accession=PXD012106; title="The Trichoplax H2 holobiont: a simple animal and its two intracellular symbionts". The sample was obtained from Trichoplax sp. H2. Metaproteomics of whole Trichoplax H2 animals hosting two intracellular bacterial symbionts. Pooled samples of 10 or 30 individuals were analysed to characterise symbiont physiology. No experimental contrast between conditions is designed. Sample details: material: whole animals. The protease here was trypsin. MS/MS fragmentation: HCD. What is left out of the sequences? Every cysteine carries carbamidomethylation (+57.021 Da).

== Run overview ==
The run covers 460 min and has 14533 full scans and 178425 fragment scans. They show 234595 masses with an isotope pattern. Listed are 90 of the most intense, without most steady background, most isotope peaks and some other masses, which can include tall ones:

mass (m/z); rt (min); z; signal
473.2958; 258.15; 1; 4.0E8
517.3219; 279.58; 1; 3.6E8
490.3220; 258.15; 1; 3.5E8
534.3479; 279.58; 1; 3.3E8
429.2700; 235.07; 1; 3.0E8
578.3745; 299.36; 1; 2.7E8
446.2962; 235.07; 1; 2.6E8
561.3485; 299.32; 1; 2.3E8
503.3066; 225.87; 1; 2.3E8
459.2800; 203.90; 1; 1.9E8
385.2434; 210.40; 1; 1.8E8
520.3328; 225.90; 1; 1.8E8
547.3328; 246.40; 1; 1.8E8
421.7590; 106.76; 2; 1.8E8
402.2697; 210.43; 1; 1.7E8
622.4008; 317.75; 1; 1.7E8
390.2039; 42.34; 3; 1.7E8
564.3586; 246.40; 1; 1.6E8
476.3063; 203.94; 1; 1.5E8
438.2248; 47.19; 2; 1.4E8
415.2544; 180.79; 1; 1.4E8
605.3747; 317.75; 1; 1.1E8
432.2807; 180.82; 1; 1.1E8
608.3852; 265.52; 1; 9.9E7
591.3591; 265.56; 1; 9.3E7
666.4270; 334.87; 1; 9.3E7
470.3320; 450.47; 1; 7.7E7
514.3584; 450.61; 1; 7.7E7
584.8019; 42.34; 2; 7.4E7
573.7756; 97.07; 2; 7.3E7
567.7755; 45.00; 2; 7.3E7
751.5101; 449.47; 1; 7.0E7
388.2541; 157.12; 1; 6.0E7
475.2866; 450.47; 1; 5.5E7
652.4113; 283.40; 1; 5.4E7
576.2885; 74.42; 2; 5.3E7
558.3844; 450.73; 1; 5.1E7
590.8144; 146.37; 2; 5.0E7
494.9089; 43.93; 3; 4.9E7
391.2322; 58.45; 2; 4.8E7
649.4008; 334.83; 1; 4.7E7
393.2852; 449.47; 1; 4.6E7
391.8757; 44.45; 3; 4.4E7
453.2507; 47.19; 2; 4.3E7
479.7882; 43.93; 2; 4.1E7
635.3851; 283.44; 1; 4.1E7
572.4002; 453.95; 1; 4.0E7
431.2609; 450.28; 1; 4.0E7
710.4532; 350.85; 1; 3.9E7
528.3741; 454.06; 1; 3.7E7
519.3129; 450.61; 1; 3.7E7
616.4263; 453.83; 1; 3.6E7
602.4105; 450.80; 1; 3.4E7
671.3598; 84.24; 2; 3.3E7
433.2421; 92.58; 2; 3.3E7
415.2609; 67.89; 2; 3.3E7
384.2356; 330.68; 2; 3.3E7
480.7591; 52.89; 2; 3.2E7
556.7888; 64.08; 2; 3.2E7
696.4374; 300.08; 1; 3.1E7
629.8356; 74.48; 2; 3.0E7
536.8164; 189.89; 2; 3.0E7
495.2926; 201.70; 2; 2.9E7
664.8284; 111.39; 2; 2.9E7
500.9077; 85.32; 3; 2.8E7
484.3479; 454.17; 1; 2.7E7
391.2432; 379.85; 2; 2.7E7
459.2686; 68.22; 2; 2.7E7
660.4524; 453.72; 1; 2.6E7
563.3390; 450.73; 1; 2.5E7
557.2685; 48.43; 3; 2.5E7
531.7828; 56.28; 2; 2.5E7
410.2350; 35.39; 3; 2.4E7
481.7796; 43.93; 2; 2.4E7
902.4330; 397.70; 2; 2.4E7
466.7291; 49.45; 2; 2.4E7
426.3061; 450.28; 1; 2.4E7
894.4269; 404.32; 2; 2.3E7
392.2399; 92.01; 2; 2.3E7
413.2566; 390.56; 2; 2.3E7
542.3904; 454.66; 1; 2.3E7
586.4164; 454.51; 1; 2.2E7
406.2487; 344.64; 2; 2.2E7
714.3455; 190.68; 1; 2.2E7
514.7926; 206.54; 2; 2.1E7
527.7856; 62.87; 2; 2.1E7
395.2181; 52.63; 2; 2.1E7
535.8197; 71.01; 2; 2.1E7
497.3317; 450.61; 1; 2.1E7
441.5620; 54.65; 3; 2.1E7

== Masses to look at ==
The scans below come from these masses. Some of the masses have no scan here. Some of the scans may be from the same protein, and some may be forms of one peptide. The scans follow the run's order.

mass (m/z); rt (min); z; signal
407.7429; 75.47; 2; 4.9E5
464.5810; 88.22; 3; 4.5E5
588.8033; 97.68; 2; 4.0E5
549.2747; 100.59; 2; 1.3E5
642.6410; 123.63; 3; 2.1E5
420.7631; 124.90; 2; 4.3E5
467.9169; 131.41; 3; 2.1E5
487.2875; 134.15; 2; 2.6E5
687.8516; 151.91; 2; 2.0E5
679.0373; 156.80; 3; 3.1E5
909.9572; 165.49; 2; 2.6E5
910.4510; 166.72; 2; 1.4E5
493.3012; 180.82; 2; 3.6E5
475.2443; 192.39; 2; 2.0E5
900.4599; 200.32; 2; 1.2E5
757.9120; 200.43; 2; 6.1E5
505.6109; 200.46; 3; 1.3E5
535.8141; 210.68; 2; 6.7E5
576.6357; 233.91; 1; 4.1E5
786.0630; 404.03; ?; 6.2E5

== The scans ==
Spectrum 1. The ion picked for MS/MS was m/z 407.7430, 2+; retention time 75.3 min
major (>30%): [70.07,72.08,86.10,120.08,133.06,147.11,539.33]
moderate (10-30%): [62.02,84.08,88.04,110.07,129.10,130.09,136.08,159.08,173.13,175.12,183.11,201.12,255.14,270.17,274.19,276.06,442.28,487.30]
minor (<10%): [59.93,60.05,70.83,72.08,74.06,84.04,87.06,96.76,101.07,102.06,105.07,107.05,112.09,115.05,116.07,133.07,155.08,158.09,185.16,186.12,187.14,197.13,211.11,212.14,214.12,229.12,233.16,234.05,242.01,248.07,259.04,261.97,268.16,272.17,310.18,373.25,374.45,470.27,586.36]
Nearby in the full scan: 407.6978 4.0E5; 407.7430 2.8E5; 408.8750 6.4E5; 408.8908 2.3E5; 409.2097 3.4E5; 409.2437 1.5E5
Suggested sequence: EVVNVVR - fair
Fragment ions: y1 = 175.12, y2 = 274.19, y3 = 373.25, y4 = 487.30, y5 = 586.36, b2 = 229.12, y1-NH3 = 158.09, y4-NH3 = 470.27, b2-H2O = 211.11, b3-H2O = 310.18, a1 = 102.06, a2 = 201.12, imm. V = 72.08, imm. E-H2O = 84.04, imm. N = 87.06, imm. R-NH3 = 112.09

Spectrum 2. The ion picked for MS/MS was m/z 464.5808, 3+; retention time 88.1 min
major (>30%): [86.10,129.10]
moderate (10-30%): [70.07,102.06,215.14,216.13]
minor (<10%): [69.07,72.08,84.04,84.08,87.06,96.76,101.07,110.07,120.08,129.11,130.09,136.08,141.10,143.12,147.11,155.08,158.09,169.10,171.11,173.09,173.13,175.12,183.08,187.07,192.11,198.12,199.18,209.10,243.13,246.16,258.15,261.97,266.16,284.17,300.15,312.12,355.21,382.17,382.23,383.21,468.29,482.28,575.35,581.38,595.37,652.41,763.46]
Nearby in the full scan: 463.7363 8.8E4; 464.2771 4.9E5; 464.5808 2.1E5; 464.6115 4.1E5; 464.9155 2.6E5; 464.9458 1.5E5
Suggested sequence: QAEAPENAILAHK - firm
Fragment ions: y1 = 147.11, y2 = 284.17, y3 = 355.21, y4 = 468.29, y5 = 581.38, y6 = 652.41, y1-H2O = 129.10, y1-NH3 = 130.09, y2-H2O = 266.16, b2-NH3 = 183.08, b3-NH3 = 312.12, b4-H2O = 382.17, a1 = 101.07, internal AP-CO = 141.10, internal AP = 169.10, internal AH = 209.10, imm. P = 70.07, imm. E-H2O = 84.04, imm. K-NH3 = 84.08, imm. L/I = 86.10, imm. N = 87.06, imm. E = 102.06, imm. H = 110.07

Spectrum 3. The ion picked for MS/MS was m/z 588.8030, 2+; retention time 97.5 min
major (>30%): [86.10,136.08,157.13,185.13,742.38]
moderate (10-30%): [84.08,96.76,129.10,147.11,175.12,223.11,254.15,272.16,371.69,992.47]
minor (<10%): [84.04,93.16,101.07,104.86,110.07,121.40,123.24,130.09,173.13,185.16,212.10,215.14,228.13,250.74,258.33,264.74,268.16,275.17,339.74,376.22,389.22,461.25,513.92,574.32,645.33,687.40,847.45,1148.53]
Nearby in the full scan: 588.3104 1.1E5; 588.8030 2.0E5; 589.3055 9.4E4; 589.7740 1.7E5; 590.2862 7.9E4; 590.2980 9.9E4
Suggested sequence: LASYPNENLR - firm
Fragment ions: y1 = 175.12, y5 = 645.33, y6 = 742.38, y6^2 = 371.69, y8 = 992.47, b2 = 185.13, b3 = 272.16, b3-H2O = 254.15, a2 = 157.13, internal PN = 212.10, internal NL = 228.13, imm. E-H2O = 84.04, imm. L/I = 86.10, imm. Y = 136.08

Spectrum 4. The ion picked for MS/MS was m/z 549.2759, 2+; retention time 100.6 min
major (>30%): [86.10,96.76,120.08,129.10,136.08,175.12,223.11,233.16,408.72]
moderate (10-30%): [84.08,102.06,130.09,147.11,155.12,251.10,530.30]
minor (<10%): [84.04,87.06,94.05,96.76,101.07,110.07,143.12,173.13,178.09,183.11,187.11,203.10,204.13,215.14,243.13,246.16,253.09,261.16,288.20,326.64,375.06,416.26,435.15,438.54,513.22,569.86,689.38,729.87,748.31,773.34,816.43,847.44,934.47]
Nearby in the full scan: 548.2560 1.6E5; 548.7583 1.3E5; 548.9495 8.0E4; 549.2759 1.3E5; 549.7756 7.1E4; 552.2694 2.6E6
Suggested sequence: YSGTCIQIR - firm
Fragment ions: y1 = 175.12, y2 = 288.20, y3 = 416.26, y5 = 689.38, y7 = 847.44, y8 = 934.47, b2 = 251.10, a2 = 223.11, imm. Q-NH3 = 84.04, imm. L/I = 86.10, imm. Q = 101.07, imm. Y = 136.08

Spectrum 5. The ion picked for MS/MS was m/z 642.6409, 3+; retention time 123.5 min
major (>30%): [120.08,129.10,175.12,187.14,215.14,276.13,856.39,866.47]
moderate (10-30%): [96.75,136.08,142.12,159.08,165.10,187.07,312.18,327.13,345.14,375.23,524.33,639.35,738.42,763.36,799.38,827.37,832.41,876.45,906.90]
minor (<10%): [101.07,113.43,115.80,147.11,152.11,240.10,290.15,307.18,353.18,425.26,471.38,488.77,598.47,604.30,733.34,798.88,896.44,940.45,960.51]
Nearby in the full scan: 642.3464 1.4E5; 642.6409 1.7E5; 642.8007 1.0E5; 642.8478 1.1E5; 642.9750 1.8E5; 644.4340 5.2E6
Suggested sequence: LTDDADATYKVENDSLR - firm
Fragment ions: y1 = 175.12, y3 = 375.23, y5 = 604.30, y6 = 733.34, y7 = 832.41, y8 = 960.51, y14^2 = 798.88, y15^2 = 856.39, y16^2 = 906.90, b2 = 215.14, a2 = 187.14, imm. Y = 136.08, y14^2 M+1 = 799.38

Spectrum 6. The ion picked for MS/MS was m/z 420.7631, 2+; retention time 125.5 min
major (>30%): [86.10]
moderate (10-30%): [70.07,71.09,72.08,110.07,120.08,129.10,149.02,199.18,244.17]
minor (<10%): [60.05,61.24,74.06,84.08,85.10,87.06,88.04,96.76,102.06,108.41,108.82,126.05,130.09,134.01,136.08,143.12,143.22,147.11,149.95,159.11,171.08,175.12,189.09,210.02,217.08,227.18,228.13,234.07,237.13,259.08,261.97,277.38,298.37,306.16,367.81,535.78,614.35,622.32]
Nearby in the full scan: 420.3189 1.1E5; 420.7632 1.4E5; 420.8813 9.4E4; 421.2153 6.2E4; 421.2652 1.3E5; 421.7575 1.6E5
Suggested sequence: IIGLAEPK - fair
Fragment ions: y1 = 147.11, y2 = 244.17, y6 = 614.35, b2 = 227.18, y1-H2O = 129.10, y1-NH3 = 130.09, a2 = 199.18, imm. P = 70.07, imm. K-NH3 = 84.08, imm. L/I = 86.10, imm. E = 102.06

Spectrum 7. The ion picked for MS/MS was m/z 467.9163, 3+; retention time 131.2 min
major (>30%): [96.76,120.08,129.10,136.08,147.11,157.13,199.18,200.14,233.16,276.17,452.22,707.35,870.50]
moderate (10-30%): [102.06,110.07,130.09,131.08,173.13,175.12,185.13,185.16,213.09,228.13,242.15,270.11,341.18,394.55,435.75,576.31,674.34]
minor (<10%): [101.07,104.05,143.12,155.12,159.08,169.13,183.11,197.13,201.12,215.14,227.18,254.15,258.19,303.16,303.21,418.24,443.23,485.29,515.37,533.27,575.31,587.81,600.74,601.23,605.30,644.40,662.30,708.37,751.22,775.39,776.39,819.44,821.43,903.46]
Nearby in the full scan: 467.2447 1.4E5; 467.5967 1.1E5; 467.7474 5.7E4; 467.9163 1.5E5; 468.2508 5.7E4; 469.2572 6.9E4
Suggested sequence: YGPDVPEEVIRK - firm
Fragment ions: y1 = 147.11, y2 = 303.21, y4 = 515.37, y4^2 = 258.19, y5 = 644.40, y7 = 870.50, y7^2 = 435.75, y8^2 = 485.29, y10^3 = 394.55, y1-H2O = 129.10, y1-NH3 = 130.09, y3-NH3^2 = 200.14, internal GPD = 270.11, imm. E = 102.06, imm. Y = 136.08

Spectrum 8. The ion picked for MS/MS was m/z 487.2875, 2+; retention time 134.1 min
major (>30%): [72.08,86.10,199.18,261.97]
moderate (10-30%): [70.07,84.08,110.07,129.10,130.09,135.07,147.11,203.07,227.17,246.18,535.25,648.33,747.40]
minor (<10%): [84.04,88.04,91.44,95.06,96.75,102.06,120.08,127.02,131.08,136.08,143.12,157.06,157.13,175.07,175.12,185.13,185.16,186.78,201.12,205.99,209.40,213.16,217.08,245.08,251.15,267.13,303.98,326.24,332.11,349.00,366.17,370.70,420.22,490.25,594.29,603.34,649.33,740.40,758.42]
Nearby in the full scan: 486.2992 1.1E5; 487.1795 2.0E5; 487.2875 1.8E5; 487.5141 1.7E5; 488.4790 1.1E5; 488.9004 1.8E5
Suggested sequence: ILVIDSTGR - firm
Fragment ions: y1 = 175.12, y4 = 420.22, y5 = 535.25, y6 = 648.33, y7 = 747.40, b2 = 227.17, b3 = 326.24, a2 = 199.18, imm. V = 72.08, imm. L/I = 86.10, imm. D = 88.04

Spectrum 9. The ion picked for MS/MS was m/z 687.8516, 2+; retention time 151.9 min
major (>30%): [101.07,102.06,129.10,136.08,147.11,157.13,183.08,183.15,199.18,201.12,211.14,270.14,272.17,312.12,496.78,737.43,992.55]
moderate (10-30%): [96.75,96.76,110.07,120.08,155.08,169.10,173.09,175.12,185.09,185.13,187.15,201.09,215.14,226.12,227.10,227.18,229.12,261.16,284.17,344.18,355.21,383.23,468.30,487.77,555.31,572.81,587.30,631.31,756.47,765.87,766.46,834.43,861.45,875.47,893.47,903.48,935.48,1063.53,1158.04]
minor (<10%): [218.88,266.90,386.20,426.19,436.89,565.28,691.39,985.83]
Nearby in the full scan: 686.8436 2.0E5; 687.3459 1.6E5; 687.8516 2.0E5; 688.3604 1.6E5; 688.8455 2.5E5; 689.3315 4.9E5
Against scan 2, the neutral mass is about 17.03 Da lighter. The peaks in common include scan 2's y1, y2, y3 and y4.
Suggested sequence: (-17.03)-QAEAPENAILAHK - firm
Fragment ions: y1 = 147.11, y2 = 284.17, y3 = 355.21, y4 = 468.30, y7 = 766.46, y9 = 992.55, y9^2 = 496.78, b2 = 183.08, b3 = 312.12, y1-H2O = 129.10, y9-H2O^2 = 487.77, a2 = 155.08, imm. Q = 101.07, imm. E = 102.06, imm. H = 110.07

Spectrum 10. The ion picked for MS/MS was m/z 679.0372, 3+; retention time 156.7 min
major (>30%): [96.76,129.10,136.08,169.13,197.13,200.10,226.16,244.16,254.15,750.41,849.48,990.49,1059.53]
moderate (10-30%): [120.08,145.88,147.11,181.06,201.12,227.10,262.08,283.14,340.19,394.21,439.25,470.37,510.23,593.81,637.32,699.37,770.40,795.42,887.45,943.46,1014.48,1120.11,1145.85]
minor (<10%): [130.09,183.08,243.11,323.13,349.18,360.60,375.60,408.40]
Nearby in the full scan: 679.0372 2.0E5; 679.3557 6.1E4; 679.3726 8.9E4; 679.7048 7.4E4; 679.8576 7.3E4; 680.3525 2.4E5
Suggested sequence: KPANPELVPVGYANQNVPK - firm
Fragment ions: y1 = 147.11, y2 = 244.16, y6 = 699.37, y7 = 770.40, y9 = 990.49, y11^2 = 593.81, b2 = 226.16, b6 = 637.32, b7 = 750.41, b8 = 849.48, y1-H2O = 129.10, y1-NH3 = 130.09, b4-NH3 = 394.21, b17-H2O^2 = 887.45, internal VP-CO = 169.13, internal VP = 197.13, internal PE = 227.10, internal NQ = 243.11, internal PVG = 254.15, internal PAN = 283.14, internal PEL = 340.19, internal PELV = 439.25, imm. Y = 136.08

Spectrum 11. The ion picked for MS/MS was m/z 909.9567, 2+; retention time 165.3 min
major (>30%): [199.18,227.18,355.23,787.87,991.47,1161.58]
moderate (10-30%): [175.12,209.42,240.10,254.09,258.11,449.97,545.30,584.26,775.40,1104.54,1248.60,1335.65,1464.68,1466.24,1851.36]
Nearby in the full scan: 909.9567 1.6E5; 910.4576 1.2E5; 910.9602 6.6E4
Suggested sequence: LLQESSGLSETELQER - firm
Fragment ions: y1 = 175.12, y4 = 545.30, y6 = 775.40, y8 = 991.47, y9 = 1104.54, y10 = 1161.58, y11 = 1248.60, y12 = 1335.65, y13 = 1464.68, b2 = 227.18, b3 = 355.23, y14-H2O^2 = 787.87, a2 = 199.18, internal QE-H2O = 240.10, internal QE = 258.11

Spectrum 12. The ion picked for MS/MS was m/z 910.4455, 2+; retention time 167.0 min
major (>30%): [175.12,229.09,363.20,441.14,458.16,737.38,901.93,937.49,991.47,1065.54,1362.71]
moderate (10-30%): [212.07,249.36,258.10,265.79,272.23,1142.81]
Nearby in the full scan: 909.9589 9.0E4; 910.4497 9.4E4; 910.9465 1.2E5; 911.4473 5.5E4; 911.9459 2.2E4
Suggested sequence: NNNDPTVQSISSSLSTR - good
Fragment ions: y1 = 175.12, y3 = 363.20, y7 = 737.38, y9 = 937.49, y10 = 1065.54, y13 = 1362.71, b2 = 229.09, b4 = 458.16, b2-NH3 = 212.07, b4-NH3 = 441.14, precursor-NH3^2 = 901.93

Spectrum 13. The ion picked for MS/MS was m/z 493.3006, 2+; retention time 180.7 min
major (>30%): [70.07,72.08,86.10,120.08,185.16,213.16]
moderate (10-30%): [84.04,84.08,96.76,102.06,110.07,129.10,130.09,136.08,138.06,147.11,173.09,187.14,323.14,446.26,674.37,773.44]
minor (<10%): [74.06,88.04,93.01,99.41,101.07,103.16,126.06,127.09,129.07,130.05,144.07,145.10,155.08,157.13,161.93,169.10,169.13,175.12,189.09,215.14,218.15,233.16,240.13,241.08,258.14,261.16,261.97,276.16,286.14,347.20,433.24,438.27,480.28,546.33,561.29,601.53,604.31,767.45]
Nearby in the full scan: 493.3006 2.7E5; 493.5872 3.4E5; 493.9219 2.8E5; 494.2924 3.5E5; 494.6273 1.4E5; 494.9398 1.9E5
Suggested sequence: VLVLDGIEK - firm
Fragment ions: y1 = 147.11, y2 = 276.16, y4 = 446.26, y5 = 561.29, y6 = 674.37, y7 = 773.44, b2 = 213.16, y1-H2O = 129.10, y1-NH3 = 130.09, y2-H2O = 258.14, a2 = 185.16, internal LDG = 286.14, imm. V = 72.08, imm. E-H2O = 84.04, imm. K-NH3 = 84.08, imm. L/I = 86.10, imm. D = 88.04, imm. E = 102.06

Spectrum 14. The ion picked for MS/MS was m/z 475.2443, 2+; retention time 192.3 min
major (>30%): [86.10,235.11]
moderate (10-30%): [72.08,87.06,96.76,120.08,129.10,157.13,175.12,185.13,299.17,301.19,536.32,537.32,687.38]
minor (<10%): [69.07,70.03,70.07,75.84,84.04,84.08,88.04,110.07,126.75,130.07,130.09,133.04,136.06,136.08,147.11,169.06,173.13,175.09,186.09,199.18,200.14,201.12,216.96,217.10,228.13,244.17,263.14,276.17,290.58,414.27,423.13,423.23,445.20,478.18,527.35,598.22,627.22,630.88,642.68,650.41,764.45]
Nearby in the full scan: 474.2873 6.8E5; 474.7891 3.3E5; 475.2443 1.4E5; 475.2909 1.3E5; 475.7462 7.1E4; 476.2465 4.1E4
Suggested sequence: DFCLIGPK - firm
Fragment ions: y1 = 147.11, y2 = 244.17, y3 = 301.19, y4 = 414.27, y5 = 527.35, y6 = 687.38, b3 = 423.13, y1-H2O = 129.10, y1-NH3 = 130.09, a1 = 88.04, a2 = 235.11, imm. P = 70.07, imm. K-NH3 = 84.08, imm. L/I = 86.10, imm. F = 120.08, imm. C(cam) = 133.04

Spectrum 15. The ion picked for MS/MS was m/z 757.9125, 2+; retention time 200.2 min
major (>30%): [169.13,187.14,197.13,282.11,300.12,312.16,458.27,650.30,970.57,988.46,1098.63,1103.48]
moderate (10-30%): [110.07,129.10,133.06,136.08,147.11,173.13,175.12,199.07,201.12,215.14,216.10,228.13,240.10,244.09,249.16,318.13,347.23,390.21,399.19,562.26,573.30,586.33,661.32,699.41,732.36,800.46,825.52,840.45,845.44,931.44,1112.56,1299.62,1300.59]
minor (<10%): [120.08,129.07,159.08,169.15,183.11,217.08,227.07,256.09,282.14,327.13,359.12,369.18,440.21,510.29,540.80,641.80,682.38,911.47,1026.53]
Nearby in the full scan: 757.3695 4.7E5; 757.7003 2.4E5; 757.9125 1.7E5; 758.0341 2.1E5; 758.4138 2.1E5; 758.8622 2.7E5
Suggested sequence: DTTVQGLTLQPSVR - firm
Fragment ions: y1 = 175.12, y4 = 458.27, y5 = 586.33, y6 = 699.41, y7 = 800.46, y9 = 970.57, y10 = 1098.63, b2 = 217.08, b3 = 318.13, b2-H2O = 199.07, b3-H2O = 300.12, b4-H2O = 399.19, b9-H2O = 911.47

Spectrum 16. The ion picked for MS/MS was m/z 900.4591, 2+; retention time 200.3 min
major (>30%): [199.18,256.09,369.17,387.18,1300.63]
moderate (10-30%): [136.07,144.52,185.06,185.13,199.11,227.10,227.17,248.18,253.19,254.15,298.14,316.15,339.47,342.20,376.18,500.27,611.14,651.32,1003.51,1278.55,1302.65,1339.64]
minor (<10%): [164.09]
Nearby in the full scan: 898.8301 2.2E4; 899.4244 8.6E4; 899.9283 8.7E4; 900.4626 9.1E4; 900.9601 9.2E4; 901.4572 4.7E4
Suggested sequence: ILDSAPEASTYQTLYK - good
Fragment ions: y8 = 1003.51, y11 = 1300.63, b2 = 227.17, b3 = 342.20, b5 = 500.27, a2 = 199.18, internal APE = 298.14, internal LDS = 316.15, internal APEA = 369.17, internal LDSA = 387.18, imm. Y = 136.07

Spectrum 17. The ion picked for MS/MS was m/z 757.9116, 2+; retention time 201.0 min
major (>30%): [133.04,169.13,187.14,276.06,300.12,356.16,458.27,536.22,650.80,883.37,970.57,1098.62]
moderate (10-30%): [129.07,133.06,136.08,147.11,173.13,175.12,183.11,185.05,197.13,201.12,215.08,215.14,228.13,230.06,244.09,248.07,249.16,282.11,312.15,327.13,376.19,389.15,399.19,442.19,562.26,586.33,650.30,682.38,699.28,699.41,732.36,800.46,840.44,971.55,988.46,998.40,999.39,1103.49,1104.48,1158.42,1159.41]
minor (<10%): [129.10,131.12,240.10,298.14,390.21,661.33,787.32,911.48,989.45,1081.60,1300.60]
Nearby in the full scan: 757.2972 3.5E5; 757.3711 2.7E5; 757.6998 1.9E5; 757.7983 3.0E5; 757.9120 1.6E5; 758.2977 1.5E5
The same precursor as scan 15. The peaks in common include that scan's y1, y4, y5, y6, y7, y9 and y10.
Suggested sequence: DTTVQGLTLQPSVR - firm
Fragment ions: y1 = 175.12, y4 = 458.27, y5 = 586.33, y6 = 699.41, y7 = 800.46, y9 = 970.57, y10 = 1098.62, y6-NH3 = 682.38, y10-NH3 = 1081.60, b3-H2O = 300.12, b4-H2O = 399.19, b9-H2O = 911.48

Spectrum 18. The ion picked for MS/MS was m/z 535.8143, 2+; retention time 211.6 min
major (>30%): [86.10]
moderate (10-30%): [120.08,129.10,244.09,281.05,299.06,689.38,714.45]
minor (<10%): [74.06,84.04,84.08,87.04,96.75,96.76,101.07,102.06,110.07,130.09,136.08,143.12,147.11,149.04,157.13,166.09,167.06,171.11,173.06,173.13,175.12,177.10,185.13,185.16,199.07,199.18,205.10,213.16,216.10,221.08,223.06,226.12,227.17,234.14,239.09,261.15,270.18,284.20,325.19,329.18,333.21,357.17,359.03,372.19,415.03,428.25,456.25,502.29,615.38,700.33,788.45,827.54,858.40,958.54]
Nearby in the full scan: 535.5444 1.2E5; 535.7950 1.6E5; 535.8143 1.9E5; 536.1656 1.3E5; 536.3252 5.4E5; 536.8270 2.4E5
Suggested sequence: not identified

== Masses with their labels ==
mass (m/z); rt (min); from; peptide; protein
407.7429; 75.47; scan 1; EVVNVVR (uncertain); von Willebrand factor A domain-containing protein 8 (B3RLQ7), if the peptide is right
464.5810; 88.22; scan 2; QAEAPENAILAHK; von Willebrand factor A domain-containing protein 8 (B3RLQ7)
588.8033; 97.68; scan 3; LASYPNENLR; von Willebrand factor A domain-containing protein 8 (B3RLQ7)
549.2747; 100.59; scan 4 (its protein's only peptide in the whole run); YSGTCIQIR; EGF-like domain-containing protein (B3RKD1) (rests on one peptide)
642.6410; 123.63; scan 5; LTDDADATYKVENDSLR; von Willebrand factor A domain-containing protein 8 (B3RLQ7)
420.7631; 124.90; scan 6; IIGLAEPK (uncertain); von Willebrand factor A domain-containing protein 8 (B3RLQ7), if the peptide is right
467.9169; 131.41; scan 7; YGPDVPEEVIRK; von Willebrand factor A domain-containing protein 8 (B3RLQ7)
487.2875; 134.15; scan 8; ILVIDSTGR; von Willebrand factor A domain-containing protein 8 (B3RLQ7)
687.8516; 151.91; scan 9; (-17.03)-QAEAPENAILAHK; von Willebrand factor A domain-containing protein 8 (B3RLQ7)
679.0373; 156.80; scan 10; KPANPELVPVGYANQNVPK; von Willebrand factor A domain-containing protein 8 (B3RLQ7)
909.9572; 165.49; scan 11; LLQESSGLSETELQER; von Willebrand factor A domain-containing protein 8 (B3RLQ7)
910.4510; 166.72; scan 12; NNNDPTVQSISSSLSTR; von Willebrand factor A domain-containing protein 8 (B3RLQ7)
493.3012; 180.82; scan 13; VLVLDGIEK; von Willebrand factor A domain-containing protein 8 (B3RLQ7)
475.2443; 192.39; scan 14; DFCLIGPK; von Willebrand factor A domain-containing protein 8 (B3RLQ7)
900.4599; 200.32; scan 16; ILDSAPEASTYQTLYK; von Willebrand factor A domain-containing protein 8 (B3RLQ7)
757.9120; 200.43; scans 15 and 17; DTTVQGLTLQPSVR; von Willebrand factor A domain-containing protein 8 (B3RLQ7)
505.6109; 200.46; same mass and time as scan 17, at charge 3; DTTVQGLTLQPSVR; von Willebrand factor A domain-containing protein 8 (B3RLQ7)
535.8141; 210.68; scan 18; unknown; -
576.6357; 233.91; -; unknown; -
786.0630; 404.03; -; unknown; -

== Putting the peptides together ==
- Scans 2, 3, 5, 7, 8, 9, 10, 11, 12, 13, 14, 15, 16 and 17: 12 peptides of von Willebrand factor A domain-containing protein 8 (TRIADDRAFT_52086, B3RLQ7, Trichoplax adhaerens). These scans cover residues 48-66, 151-159, 303-318, 421-428, 531-546, 625-641, 650-659, 693-709, 787-800, 860-872, 920-931 and 1419-1427 of its 1828 residues. Scans 1 and 6 may belong here too.